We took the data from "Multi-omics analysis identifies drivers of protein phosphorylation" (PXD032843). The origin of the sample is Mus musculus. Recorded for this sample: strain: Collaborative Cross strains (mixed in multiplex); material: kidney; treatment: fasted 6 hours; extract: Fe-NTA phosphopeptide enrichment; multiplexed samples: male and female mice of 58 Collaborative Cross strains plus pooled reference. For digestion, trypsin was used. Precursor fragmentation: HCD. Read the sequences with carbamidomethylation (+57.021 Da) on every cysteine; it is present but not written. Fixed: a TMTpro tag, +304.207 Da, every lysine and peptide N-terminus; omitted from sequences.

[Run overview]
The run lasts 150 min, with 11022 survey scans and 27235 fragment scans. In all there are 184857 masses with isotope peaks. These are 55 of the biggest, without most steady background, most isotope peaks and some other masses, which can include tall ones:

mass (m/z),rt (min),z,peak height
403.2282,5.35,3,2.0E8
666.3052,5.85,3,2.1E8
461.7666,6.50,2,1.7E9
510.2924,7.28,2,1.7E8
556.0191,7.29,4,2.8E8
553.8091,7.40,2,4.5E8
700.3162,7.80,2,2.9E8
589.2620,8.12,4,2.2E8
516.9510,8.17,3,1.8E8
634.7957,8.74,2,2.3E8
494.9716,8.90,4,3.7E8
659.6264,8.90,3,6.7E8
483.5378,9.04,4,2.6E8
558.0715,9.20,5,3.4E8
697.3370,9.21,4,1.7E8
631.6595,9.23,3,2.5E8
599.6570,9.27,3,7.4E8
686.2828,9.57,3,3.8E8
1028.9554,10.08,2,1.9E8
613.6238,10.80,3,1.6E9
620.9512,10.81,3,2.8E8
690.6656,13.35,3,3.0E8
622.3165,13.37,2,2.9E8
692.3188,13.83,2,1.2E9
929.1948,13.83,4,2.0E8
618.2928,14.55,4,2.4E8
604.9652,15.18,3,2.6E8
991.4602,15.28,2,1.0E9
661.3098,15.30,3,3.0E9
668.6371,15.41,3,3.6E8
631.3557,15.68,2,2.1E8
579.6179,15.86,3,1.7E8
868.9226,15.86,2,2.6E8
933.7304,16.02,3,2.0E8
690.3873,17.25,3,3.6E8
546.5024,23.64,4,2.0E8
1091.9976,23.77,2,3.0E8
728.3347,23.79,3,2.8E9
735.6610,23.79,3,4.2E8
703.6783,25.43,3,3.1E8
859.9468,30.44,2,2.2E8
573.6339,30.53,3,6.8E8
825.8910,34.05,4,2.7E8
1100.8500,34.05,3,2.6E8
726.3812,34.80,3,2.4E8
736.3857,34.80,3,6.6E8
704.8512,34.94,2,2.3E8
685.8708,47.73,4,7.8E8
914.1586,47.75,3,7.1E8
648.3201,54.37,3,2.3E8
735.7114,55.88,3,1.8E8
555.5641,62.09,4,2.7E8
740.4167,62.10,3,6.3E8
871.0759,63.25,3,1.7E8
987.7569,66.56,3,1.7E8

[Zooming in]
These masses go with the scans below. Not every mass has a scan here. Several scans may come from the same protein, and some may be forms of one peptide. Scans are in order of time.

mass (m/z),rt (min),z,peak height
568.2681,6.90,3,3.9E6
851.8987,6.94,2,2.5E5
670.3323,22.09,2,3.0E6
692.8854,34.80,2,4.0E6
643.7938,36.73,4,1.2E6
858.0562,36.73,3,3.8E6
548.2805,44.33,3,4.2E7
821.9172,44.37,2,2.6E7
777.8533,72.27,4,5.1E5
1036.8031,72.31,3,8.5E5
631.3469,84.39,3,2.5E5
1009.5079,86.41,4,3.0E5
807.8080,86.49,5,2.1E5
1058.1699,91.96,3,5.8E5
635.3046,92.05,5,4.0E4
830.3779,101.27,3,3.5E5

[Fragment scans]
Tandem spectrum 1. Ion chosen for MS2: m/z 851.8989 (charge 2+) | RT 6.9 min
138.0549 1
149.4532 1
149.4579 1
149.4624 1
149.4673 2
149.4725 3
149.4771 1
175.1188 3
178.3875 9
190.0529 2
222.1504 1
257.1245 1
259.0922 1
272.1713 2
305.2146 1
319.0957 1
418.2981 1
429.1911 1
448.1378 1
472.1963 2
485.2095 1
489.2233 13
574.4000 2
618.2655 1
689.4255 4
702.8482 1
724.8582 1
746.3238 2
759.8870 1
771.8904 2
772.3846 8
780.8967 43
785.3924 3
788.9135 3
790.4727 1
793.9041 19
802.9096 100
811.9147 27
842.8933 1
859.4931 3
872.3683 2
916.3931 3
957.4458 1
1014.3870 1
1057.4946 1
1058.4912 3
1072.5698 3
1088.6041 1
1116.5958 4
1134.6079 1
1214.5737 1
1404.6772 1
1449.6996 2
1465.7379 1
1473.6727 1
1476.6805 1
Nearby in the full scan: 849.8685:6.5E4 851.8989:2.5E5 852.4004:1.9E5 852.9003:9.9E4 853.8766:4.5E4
Marked peaks:
- y1, 175.1188
- y4, 489.2233
- y5, 618.2655
- y6, 746.3238
- b1, 418.2981
- b2, 574.4000
- b3, 689.4255
- b4, 790.4727
- b7, 1214.5737
- y4-NH3, 472.1963
- y8-H3PO4, 916.3931
- b5-H3PO4, 859.4931
- b7-H3PO4, 1116.5958
- p-H3PO4++, 802.9096
- p-H2O++, 842.8933
- cleaved tag, 305.2146
Hits:
1. IRDTS[Phospho]QEPCGR, strong, 95%

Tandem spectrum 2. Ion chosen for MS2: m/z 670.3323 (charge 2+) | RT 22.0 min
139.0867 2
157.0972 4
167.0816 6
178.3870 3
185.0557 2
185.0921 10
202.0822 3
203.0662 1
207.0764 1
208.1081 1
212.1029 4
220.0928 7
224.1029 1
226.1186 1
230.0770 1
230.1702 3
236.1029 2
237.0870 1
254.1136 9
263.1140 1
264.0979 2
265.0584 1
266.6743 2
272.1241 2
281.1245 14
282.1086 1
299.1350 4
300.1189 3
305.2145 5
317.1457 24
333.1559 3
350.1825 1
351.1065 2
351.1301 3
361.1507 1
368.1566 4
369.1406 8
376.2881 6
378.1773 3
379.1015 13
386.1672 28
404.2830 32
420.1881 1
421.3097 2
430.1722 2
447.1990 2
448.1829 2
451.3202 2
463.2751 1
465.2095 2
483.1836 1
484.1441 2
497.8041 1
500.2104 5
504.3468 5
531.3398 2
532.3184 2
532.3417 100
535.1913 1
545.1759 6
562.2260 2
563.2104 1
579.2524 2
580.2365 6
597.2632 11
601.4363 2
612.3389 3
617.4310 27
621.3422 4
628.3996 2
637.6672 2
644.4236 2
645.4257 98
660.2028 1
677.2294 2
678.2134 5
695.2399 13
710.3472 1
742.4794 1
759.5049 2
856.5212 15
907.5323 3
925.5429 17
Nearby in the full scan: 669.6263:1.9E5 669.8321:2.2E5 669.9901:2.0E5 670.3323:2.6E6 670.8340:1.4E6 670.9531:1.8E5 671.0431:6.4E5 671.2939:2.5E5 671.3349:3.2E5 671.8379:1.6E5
Marked peaks:
- y2, 220.0928
- y3, 317.1457
- y4, 484.1441
- y6, 695.2399
- b1, 404.2830
- b2, 532.3417
- b3, 645.4257
- b4, 742.4794
- b5, 856.5212
- y2-H2O, 202.0822
- y2-NH3, 203.0662
- y3-H2O, 299.1350
- y3-NH3, 300.1189
- y4-H3PO4, 386.1672
- y5-H3PO4, 500.2104
- y6-H3PO4, 597.2632
- y6-H2O, 677.2294
- y6-NH3, 678.2134
- y7-H3PO4, 710.3472
- b3-NH3, 628.3996
- b6-H3PO4, 925.5429
- a1, 376.2881
- a2, 504.3468
- a3, 617.4310
- p-H3PO4++, 621.3422
- internal PS-CO, 157.0972
- internal PS-H2O, 167.0816
- internal PS, 185.0921
- internal PN, 212.1029
- internal S[Phospho]P, 265.0584
- internal PNS[Phospho], 379.1015
- cleaved tag, 305.2145
Hits:
1. VQIPNS[Phospho]PSN, very strong, 99%

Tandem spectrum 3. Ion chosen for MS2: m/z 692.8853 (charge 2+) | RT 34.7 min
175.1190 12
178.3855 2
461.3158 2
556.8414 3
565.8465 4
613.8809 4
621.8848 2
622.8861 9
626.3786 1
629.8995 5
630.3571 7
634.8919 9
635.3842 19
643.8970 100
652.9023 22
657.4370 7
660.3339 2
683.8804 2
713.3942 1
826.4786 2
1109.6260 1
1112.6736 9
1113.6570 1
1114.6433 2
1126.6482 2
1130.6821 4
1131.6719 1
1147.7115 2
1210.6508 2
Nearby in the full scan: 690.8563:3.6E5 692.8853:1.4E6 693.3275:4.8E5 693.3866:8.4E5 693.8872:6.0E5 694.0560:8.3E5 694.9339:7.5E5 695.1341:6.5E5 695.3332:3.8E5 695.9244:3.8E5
Marked peaks:
- y1, 175.1190
- y6, 630.3571
- b1, 461.3158
- b8, 1210.6508
- y7-H3PO4, 713.3942
- y8-H3PO4, 826.4786
- b3-H3PO4, 657.4370
- b8-H3PO4, 1112.6736
- b8-H3PO4++, 556.8414
- p-H3PO4++, 643.8970
- p-H2O++, 683.8804
Hits:
1. RLT[Phospho]GGLLDR, very strong, 99%

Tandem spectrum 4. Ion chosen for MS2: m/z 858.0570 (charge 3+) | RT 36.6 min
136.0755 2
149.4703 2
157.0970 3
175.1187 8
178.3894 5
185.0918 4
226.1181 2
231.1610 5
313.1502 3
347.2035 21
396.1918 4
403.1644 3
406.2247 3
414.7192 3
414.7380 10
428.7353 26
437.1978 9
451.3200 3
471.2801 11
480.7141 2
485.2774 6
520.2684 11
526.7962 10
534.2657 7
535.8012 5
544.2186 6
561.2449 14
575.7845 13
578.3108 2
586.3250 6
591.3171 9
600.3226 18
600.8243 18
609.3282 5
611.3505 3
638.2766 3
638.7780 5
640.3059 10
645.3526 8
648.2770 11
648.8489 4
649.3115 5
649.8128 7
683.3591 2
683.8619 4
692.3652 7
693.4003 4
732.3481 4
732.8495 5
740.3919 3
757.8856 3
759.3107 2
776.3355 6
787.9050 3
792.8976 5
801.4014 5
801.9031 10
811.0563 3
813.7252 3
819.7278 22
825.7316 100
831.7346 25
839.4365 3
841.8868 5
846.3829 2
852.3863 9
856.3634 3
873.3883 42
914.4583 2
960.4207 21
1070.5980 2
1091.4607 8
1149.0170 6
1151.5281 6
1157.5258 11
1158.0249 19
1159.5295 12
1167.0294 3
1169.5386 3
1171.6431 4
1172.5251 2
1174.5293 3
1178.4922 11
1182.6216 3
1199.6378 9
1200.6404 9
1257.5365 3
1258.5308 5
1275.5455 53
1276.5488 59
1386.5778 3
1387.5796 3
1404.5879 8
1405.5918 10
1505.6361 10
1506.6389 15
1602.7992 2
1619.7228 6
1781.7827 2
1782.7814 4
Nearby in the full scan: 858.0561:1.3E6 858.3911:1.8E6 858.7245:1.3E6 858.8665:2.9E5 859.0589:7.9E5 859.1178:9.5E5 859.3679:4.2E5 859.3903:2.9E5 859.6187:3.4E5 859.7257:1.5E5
Marked peaks:
- y1, 175.1187
- y4, 561.2449
- y5, 648.2770
- y6, 776.3355
- y7, 873.3883
- y7++, 437.1978
- y8, 960.4207
- y8++, 480.7141
- y9, 1091.4607
- y10, 1178.4922
- y11, 1275.5455
- y11++, 638.2766
- y12, 1404.5879
- y13, 1505.6361
- y15, 1781.7827
- b1++, 231.1610
- b3++, 396.1918
- b5++, 534.2657
- b7++, 649.3115
- y4-NH3, 544.2186
- y6-NH3, 759.3107
- y7-NH3, 856.3634
- y11-H2O, 1257.5365
- y12-H2O, 1386.5778
- b3-H3PO4, 693.4003
- b3-H3PO4++, 347.2035
- b4-H3PO4++, 428.7353
- b5-H3PO4++, 485.2774
- b6-H3PO4, 1070.5980
- b6-H3PO4++, 535.8012
- b6-H2O++, 575.7845
- b7-H3PO4, 1199.6378
- b7-H3PO4++, 600.3226
- b7-H2O++, 640.3059
- b8-H3PO4++, 648.8489
- b9-H3PO4++, 692.3652
- b9-H2O++, 732.3481
- b10-H3PO4++, 757.8856
- b11-H3PO4++, 801.4014
- p-NH3+++, 852.3863
- internal PS-CO, 157.0970
- internal PS, 185.0918
- internal PQ, 226.1181
- internal SPQ, 313.1502
- internal PSMS, 403.1644
- immonium Y, 136.0755
- b7-H3PO4++ iso1, 600.8243
- b7++ iso1, 649.8128
- b9-H2O++ iso1, 732.8495
- b11-H3PO4++ iso1, 801.9031
- b7-H3PO4 iso1, 1200.6404
- y11 iso1, 1276.5488
- y12-H2O iso1, 1387.5796
- y12 iso1, 1405.5918
- y13 iso1, 1506.6389
- y15 iso1, 1782.7814
Hits:
1. RYS[Phospho]YLTEPSMSPQSPCER, very strong, 99%

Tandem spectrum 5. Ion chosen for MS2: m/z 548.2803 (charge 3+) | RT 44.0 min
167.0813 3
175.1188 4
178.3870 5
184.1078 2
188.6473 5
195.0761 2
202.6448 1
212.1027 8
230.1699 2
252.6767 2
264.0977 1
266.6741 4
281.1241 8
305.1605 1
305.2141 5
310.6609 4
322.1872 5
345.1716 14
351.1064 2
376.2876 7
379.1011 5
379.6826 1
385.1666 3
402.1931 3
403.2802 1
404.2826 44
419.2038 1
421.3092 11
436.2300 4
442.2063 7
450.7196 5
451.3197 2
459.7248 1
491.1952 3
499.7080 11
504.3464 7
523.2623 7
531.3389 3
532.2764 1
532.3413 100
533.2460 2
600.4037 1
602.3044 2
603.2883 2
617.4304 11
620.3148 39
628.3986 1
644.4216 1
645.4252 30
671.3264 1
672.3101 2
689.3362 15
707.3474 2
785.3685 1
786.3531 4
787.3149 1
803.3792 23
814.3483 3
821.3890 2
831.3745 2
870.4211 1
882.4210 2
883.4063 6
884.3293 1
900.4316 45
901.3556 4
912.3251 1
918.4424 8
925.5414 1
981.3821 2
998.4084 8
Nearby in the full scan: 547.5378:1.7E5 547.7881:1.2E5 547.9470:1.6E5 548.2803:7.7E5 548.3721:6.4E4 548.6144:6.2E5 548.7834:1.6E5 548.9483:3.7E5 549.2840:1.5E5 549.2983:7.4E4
Against scan 2, the neutral mass is about 303.17 Da heavier. Recurring here: scan 2's b1, b2 and b3. Moved by the same mass: scan 2's y2 to 523.2623 (y4 here), y3 to 620.3148 (y5 here), y4 to 787.3149 (y6 here), y6 to 998.4084 (y8 here).
Marked peaks:
- y1, 175.1188
- y2, 322.1872
- y3, 436.2300
- y4, 523.2623
- y5, 620.3148
- y5++, 310.6609
- y6, 787.3149
- y7, 901.3556
- y8, 998.4084
- y8++, 499.7080
- b1, 404.2826
- b2, 532.3413
- b3, 645.4252
- y2-NH3, 305.1605
- y3-NH3, 419.2038
- y5-H2O, 602.3044
- y5-NH3, 603.2883
- y6-H3PO4, 689.3362
- y6-H3PO4++, 345.1716
- y7-H3PO4, 803.3792
- y7-NH3, 884.3293
- y7-H3PO4++, 402.1931
- y8-H3PO4, 900.4316
- y8-NH3, 981.3821
- y8-H3PO4++, 450.7196
- y8-NH3++, 491.1952
- b3-NH3, 628.3986
- b6-H3PO4, 925.5414
- a1, 376.2876
- a2, 504.3464
- a3, 617.4304
- internal PN-CO, 184.1078
- internal PN, 212.1027
- internal PNS[Phospho], 379.1011
- cleaved tag, 305.2141
Hits:
1. VQIPNS[Phospho]PSNFR, very strong, 99%

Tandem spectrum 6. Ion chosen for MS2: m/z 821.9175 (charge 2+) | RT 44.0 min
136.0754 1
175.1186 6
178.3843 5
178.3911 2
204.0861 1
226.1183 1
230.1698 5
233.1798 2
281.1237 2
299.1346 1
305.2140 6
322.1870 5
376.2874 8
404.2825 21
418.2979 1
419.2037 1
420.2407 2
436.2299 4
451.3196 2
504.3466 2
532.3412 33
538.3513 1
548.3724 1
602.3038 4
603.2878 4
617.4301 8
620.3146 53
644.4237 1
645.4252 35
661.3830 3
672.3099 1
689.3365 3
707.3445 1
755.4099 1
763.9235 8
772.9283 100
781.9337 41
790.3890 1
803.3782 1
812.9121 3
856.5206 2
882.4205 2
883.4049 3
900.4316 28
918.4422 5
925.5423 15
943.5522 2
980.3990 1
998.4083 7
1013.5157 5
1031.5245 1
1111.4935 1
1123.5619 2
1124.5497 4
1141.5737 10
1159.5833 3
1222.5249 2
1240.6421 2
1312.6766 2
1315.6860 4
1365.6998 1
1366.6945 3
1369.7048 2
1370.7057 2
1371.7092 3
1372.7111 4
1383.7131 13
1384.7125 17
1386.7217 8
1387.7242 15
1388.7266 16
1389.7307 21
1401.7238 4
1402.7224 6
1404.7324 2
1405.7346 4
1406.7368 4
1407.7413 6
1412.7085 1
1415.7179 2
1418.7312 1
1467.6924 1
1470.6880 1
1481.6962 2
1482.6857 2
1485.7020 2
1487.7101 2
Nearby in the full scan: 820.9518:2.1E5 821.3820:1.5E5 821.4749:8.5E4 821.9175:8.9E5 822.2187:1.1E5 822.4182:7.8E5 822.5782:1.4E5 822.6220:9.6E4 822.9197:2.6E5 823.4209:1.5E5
Same neutral mass as scan 5, in a different charge state and at about the same time. Shared peaks include scan 5's b1, b2, b3, y1, y2, y3, y5 and y8.
Marked peaks:
- y1, 175.1186
- y2, 322.1870
- y3, 436.2299
- y5, 620.3146
- y8, 998.4083
- y9, 1111.4935
- b1, 404.2825
- b2, 532.3412
- b3, 645.4252
- b5, 856.5206
- y3-NH3, 419.2037
- y5-H2O, 602.3038
- y5-NH3, 603.2878
- y6-H3PO4, 689.3365
- y7-H3PO4, 803.3782
- y8-H3PO4, 900.4316
- y8-H2O, 980.3990
- y9-H3PO4, 1013.5157
- y10-H3PO4, 1141.5737
- y10-NH3, 1222.5249
- b6-H3PO4, 925.5423
- a1, 376.2874
- a2, 504.3466
- a3, 617.4301
- p-H3PO4++, 772.9283
- p-H2O++, 812.9121
- internal PSN-H2O, 281.1237
- internal PSN, 299.1346
- cleaved tag, 305.2140
Hits:
1. VQIPNS[Phospho]PSNFR, very strong, 99%

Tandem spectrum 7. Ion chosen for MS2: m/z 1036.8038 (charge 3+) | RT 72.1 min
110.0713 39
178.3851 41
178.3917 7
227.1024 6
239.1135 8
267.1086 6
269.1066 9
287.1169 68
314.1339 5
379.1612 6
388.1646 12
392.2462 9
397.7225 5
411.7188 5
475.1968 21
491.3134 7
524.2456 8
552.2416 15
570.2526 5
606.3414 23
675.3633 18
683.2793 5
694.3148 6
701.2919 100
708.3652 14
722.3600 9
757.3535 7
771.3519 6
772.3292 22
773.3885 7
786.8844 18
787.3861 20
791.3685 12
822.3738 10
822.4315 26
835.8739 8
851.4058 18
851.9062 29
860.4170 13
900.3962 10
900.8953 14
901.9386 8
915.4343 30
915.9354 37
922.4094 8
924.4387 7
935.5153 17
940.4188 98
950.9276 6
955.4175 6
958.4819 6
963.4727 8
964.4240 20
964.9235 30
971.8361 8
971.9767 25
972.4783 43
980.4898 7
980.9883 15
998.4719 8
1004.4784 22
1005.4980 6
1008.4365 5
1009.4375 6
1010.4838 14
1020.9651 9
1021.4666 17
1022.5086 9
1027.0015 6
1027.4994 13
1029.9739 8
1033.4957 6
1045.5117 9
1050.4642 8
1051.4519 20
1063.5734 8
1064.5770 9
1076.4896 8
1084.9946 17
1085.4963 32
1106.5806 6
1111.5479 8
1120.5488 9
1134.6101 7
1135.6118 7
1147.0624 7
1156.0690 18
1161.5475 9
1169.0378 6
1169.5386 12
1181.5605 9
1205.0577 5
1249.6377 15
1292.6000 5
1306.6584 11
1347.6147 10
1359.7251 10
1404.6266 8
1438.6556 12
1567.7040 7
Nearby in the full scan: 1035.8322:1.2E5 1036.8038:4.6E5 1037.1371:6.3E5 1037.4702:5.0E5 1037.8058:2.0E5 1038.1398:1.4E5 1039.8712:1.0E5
Marked peaks:
- y2, 287.1169
- y3, 388.1646
- y4, 475.1968
- y6, 701.2919
- y7, 772.3292
- y9, 940.4188
- y11, 1181.5605
- y13, 1438.6556
- y14, 1567.7040
- b1, 392.2462
- b2, 491.3134
- b3, 606.3414
- b6, 1033.4957
- b7, 1161.5475
- b9, 1347.6147
- b10, 1404.6266
- b11++, 771.3519
- b12++, 835.8739
- b13++, 900.3962
- b14++, 964.4240
- b15++, 1020.9651
- b16++, 1084.9946
- b18++, 1169.0378
- y2-H2O, 269.1066
- y6-H2O, 683.2793
- y9-H2O, 922.4094
- y10-H2O, 1050.4642
- y10-NH3, 1051.4519
- y12-NH3, 1292.6000
- b4-H3PO4, 675.3633
- b5-H3PO4, 822.4315
- b6-H3PO4, 935.5153
- b7-H3PO4, 1063.5734
- b8-H3PO4, 1134.6101
- b9-H3PO4, 1249.6377
- b10-H3PO4, 1306.6584
- b11-H3PO4++, 722.3600
- b12-H3PO4++, 786.8844
- b13-H3PO4++, 851.4058
- b14-H3PO4++, 915.4343
- b14-H2O++, 955.4175
- b15-H3PO4++, 971.9767
- b16-NH3++, 1076.4896
- a6, 1005.4980
- internal PE, 227.1024
- internal TH, 239.1135
- internal HE, 267.1086
- internal PES, 314.1339
- internal PESTH, 552.2416
- immonium H, 110.0713
- b12-H3PO4++ iso1, 787.3861
- b13-H3PO4++ iso1, 851.9062
- b13++ iso1, 900.8953
- b14-H3PO4++ iso1, 915.9354
- b14++ iso1, 964.9235
- b15-H3PO4++ iso1, 972.4783
- b15++ iso1, 1021.4666
- b7-H3PO4 iso1, 1064.5770
- b16++ iso1, 1085.4963
- b8-H3PO4 iso1, 1135.6118
- b18++ iso1, 1169.5386
Hits:
1. SVDS[Phospho]FLQADGHEEQLQPAAPESTHM, very strong, 99%

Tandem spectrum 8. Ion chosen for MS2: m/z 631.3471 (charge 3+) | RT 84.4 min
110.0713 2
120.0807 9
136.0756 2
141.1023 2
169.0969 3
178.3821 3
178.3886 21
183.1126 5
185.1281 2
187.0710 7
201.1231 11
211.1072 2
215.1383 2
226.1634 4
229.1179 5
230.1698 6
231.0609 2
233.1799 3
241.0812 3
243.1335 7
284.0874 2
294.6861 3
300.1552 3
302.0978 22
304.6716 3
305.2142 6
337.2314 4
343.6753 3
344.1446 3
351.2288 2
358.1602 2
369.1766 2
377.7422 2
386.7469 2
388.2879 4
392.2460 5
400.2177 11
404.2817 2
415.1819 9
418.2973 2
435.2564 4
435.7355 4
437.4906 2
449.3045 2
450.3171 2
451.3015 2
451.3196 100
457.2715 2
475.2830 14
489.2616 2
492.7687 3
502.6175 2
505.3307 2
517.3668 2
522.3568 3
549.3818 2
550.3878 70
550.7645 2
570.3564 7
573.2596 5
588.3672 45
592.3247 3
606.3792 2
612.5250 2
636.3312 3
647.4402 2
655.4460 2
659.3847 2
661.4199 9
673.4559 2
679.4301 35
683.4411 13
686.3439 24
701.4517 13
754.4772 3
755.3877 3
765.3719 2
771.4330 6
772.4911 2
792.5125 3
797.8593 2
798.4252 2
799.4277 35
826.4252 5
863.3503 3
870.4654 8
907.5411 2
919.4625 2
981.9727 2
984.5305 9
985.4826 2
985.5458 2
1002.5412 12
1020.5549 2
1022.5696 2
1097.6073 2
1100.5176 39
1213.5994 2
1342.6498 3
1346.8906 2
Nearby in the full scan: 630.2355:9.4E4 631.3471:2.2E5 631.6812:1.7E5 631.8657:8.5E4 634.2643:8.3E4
Marked peaks:
- y1, 451.3196
- y1++, 226.1634
- y2, 550.3878
- y3, 679.4301
- y4, 792.5125
- y5, 907.5411
- y6, 1022.5696
- b1, 392.2460
- b2, 573.2596
- b3, 686.3439
- b4, 799.4277
- b5, 870.4654
- b6, 985.4826
- b7, 1100.5176
- b8, 1213.5994
- b9, 1342.6498
- y3-H2O, 661.4199
- b2-H3PO4, 475.2830
- b3-H3PO4, 588.3672
- b4-H3PO4, 701.4517
- b5-H3PO4, 772.4911
- b7-H3PO4, 1002.5412
- a4, 771.4330
- internal LA, 185.1281
- internal AD, 187.0710
- internal DL-CO, 201.1231
- internal LE-CO, 215.1383
- internal DL, 229.1179
- internal DD, 231.0609
- internal LE, 243.1335
- internal LAD, 300.1552
- internal ADD, 302.0978
- internal DDL, 344.1446
- internal DLE, 358.1602
- internal LADD, 415.1819
- cleaved tag, 305.2142
Hits:
1. ST[Phospho]LLADDLEVK, strong, 95%
2. S[Phospho]TLLADDLEVK, very weak, 5%
The site of the modification is ambiguous.

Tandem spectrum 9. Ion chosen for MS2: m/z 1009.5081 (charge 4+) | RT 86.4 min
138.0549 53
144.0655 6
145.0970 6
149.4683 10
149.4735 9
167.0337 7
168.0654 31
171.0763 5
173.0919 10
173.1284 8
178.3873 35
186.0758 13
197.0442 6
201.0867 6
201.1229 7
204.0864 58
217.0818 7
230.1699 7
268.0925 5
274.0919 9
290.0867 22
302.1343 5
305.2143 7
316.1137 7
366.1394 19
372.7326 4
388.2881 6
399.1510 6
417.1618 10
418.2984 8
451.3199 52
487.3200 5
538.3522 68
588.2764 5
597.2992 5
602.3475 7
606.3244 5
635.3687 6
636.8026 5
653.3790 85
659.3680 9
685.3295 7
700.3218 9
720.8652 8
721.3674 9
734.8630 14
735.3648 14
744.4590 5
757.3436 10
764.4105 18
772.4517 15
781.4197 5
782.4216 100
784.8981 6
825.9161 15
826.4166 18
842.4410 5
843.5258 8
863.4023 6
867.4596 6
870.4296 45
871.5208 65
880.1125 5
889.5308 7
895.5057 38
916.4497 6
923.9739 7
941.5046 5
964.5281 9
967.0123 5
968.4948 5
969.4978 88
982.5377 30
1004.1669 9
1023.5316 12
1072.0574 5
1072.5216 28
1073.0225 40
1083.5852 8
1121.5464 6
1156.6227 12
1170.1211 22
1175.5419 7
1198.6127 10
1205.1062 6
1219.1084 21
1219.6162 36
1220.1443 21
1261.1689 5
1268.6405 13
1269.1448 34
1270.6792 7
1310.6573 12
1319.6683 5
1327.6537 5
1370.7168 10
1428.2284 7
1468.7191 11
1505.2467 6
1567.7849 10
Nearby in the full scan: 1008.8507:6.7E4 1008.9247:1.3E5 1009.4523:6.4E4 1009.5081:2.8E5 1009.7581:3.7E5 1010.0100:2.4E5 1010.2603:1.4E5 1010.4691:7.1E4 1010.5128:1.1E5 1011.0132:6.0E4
Marked peaks:
- y1, 451.3199
- y2, 538.3522
- y3, 653.3790
- y4, 782.4216
- y5, 895.5057
- y6, 982.5377
- y7, 1083.5852
- y8, 1198.6127
- y9, 1327.6537
- b1, 418.2984
- b3, 700.3218
- b4, 757.3436
- b5, 870.4296
- b6, 969.4978
- b14++, 916.4497
- b18++, 1072.5216
- b21++, 1219.1084
- b22++, 1268.6405
- y3-H2O, 635.3687
- y4-H2O, 764.4105
- y6-H2O, 964.5281
- b2-H3PO4, 487.3200
- b3-H3PO4, 602.3475
- b4-H3PO4, 659.3680
- b5-H3PO4, 772.4517
- b6-H3PO4, 871.5208
- b14-H3PO4++, 867.4596
- b18-H3PO4++, 1023.5316
- b19-H3PO4++, 1072.0574
- b21-H3PO4++, 1170.1211
- a5, 842.4410
- a6, 941.5046
- internal TA-CO, 145.0970
- internal TA, 173.0919
- internal VT-CO, 173.1284
- internal AE, 201.0867
- internal VT, 201.1229
- internal DT, 217.0818
- internal TAE, 302.1343
- internal AED, 316.1137
- internal TAED, 417.1618
- internal PSQGNI, 597.2992
- cleaved tag, 305.2143
- b18++ iso1, 1073.0225
- b21++ iso1, 1219.6162
- b22++ iso1, 1269.1448
Hits:
1. LS[Phospho]DGLVPSQGNIEHPTGGPPVVTAEDTSLEDSK, very strong, 99%

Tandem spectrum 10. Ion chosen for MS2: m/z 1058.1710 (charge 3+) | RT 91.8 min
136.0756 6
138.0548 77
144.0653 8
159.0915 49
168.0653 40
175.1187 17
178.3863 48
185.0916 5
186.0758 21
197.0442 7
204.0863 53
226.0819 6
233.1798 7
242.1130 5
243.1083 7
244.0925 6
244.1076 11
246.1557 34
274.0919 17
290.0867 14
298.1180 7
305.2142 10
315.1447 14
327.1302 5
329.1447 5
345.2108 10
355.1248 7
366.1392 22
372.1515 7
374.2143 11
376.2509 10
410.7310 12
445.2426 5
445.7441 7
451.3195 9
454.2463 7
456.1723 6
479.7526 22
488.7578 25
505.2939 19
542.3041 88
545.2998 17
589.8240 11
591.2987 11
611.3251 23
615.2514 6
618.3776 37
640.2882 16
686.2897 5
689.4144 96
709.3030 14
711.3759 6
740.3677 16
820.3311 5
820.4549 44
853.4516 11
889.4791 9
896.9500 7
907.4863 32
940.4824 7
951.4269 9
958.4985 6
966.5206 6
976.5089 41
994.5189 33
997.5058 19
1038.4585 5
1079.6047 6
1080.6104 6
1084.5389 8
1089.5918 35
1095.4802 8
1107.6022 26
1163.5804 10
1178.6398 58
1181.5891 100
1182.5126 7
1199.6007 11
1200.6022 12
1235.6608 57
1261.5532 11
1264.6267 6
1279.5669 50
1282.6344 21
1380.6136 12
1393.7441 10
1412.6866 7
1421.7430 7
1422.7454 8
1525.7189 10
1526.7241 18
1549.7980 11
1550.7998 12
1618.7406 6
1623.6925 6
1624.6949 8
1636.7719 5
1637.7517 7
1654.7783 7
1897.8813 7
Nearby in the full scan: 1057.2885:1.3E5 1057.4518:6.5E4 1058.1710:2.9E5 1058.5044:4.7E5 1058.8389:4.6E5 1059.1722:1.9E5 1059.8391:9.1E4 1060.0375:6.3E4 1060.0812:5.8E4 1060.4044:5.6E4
Marked peaks:
- y1, 175.1187
- y2, 246.1557
- y3, 374.2143
- y5, 542.3041
- y6, 709.3030
- y8, 951.4269
- y9, 1038.4585
- y10, 1095.4802
- y11, 1182.5126
- y12, 1279.5669
- y12++, 640.2882
- y13, 1380.6136
- y15, 1623.6925
- b1, 376.2509
- b2, 505.2939
- b3, 618.3776
- b4, 689.4144
- b5, 820.4549
- b6, 907.4863
- b7, 994.5189
- b8, 1107.6022
- b9, 1178.6398
- b10, 1235.6608
- b11, 1421.7430
- b12, 1549.7980
- y6-H3PO4, 611.3251
- y7-H3PO4, 740.3677
- y7-H2O, 820.3311
- y8-H3PO4, 853.4516
- y9-H3PO4, 940.4824
- y10-H3PO4, 997.5058
- y11-H3PO4, 1084.5389
- y12-H3PO4, 1181.5891
- y12-H2O, 1261.5532
- y12-H3PO4++, 591.2987
- y13-H3PO4, 1282.6344
- y15-H3PO4, 1525.7189
- b6-H2O, 889.4791
- b7-H2O, 976.5089
- b8-H2O, 1089.5918
- a7, 966.5206
- a8, 1079.6047
- a11, 1393.7441
- internal PS, 185.0916
- internal NE-H2O, 226.0819
- internal PSG, 242.1130
- internal QN, 243.1083
- internal NE, 244.0925
- internal GW, 244.1076
- internal WQ, 315.1447
- internal PSGS, 329.1447
- internal QNE, 372.1515
- immonium W, 159.0915
- cleaved tag, 305.2142
- a8 iso1, 1080.6104
- b11 iso1, 1422.7454
- y15-H3PO4 iso1, 1526.7241
- b12 iso1, 1550.7998
- y15 iso1, 1624.6949
Hits:
1. AELAMSSLAGWQNETPSGSLES[Phospho]PAQAR, very strong, 99%

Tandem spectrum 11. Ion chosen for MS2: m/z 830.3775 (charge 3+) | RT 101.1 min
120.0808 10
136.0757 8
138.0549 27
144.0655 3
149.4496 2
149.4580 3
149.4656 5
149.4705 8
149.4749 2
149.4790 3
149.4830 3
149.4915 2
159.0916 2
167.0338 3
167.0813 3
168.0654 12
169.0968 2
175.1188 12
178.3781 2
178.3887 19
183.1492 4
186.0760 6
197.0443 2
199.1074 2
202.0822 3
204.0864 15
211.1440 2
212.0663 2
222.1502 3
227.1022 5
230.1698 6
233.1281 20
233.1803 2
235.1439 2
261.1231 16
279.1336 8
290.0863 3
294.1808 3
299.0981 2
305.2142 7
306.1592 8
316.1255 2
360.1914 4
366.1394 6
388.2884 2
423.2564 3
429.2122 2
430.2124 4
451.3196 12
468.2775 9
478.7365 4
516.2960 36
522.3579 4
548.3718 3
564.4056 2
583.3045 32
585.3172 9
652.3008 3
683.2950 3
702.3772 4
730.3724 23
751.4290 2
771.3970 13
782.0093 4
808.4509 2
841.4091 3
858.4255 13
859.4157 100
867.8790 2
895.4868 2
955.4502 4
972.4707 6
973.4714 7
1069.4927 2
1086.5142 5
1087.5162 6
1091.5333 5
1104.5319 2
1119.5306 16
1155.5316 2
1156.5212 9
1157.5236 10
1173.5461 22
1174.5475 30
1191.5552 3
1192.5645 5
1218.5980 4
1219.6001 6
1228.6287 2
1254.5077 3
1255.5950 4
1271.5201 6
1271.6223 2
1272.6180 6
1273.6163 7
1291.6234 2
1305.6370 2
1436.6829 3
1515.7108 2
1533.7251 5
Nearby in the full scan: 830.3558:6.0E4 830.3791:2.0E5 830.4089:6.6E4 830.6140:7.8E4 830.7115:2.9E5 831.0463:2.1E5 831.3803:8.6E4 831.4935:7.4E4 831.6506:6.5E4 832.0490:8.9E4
Marked peaks:
- y1, 175.1188
- y2, 306.1592
- y4, 516.2960
- y5, 683.2950
- y10, 1271.5201
- b1, 468.2775
- b2, 583.3045
- b3, 730.3724
- b4, 859.4157
- b6, 1119.5306
- b7, 1218.5980
- b8, 1305.6370
- b10, 1533.7251
- y5-H3PO4, 585.3172
- y6-H3PO4, 771.3970
- y7-H3PO4, 858.4255
- y8-H3PO4, 972.4707
- y9-H3PO4, 1086.5142
- y10-H3PO4, 1173.5461
- y10-NH3, 1254.5077
- y11-H3PO4, 1272.6180
- b4-H2O, 841.4091
- b10-H2O, 1515.7108
- a3, 702.3772
- a6, 1091.5333
- internal PI-CO, 183.1492
- internal EP-CO, 199.1074
- internal SN, 202.0822
- internal PI, 211.1440
- internal EP, 227.1022
- internal PY-CO, 233.1281
- internal PY, 261.1231
- internal SNN, 316.1255
- internal PYV, 360.1914
- immonium F, 120.0808
- immonium Y, 136.0757
- immonium W, 159.0916
- cleaved tag, 305.2142
- y8-H3PO4 iso1, 973.4714
- y9-H3PO4 iso1, 1087.5162
- y10-H3PO4 iso1, 1174.5475
- b7 iso1, 1219.6001
- y11-H3PO4 iso1, 1273.6163
Hits:
1. YDFEPYVSNNSWS[Phospho]PIMR, very strong, 99%

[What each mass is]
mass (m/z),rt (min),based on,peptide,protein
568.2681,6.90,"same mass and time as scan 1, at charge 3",IRDTS[Phospho]QEPCGR,Ank3
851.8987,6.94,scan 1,IRDTS[Phospho]QEPCGR,Ank3
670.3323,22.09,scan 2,VQIPNS[Phospho]PSN,Slc9a3
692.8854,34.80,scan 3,RLT[Phospho]GGLLDR,Ank3
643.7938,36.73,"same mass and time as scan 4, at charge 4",RYS[Phospho]YLTEPSMSPQSPCER,Ank3
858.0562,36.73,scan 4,RYS[Phospho]YLTEPSMSPQSPCER,Ank3
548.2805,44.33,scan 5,VQIPNS[Phospho]PSNFR,Slc9a3
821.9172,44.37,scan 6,VQIPNS[Phospho]PSNFR,Slc9a3
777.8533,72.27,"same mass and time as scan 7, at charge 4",SVDS[Phospho]FLQADGHEEQLQPAAPESTHM,Slc9a3
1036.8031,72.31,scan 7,SVDS[Phospho]FLQADGHEEQLQPAAPESTHM,Slc9a3
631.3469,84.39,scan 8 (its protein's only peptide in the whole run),ST[Phospho]LLADDLEVK (site uncertain),Evi2b (rests on one peptide)
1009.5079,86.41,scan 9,LS[Phospho]DGLVPSQGNIEHPTGGPPVVTAEDTSLEDSK,Ank3
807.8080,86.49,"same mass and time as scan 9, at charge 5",LS[Phospho]DGLVPSQGNIEHPTGGPPVVTAEDTSLEDSK,Ank3
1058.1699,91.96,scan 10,AELAMSSLAGWQNETPSGSLES[Phospho]PAQAR,Ank3
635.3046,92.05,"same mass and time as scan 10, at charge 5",AELAMSSLAGWQNETPSGSLES[Phospho]PAQAR,Ank3
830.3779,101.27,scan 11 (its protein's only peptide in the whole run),YDFEPYVSNNSWS[Phospho]PIMR,Arhgap45 (rests on one peptide)

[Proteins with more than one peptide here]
- Scans 1, 3, 4, 9 and 10: 5 peptides of Ankyrin-3 (Ank3, G5E8K5). These scans cover residues 1402-1412, 1460-1477, 1631-1663 and 1774-1809 of its 1961 residues.
- Scans 2, 5, 6 and 7: 3 peptides of Sodium/hydrogen exchanger 3 (Slc9a3, G3X939). These scans cover residues 784-794 and 805-829 of its 829 residues.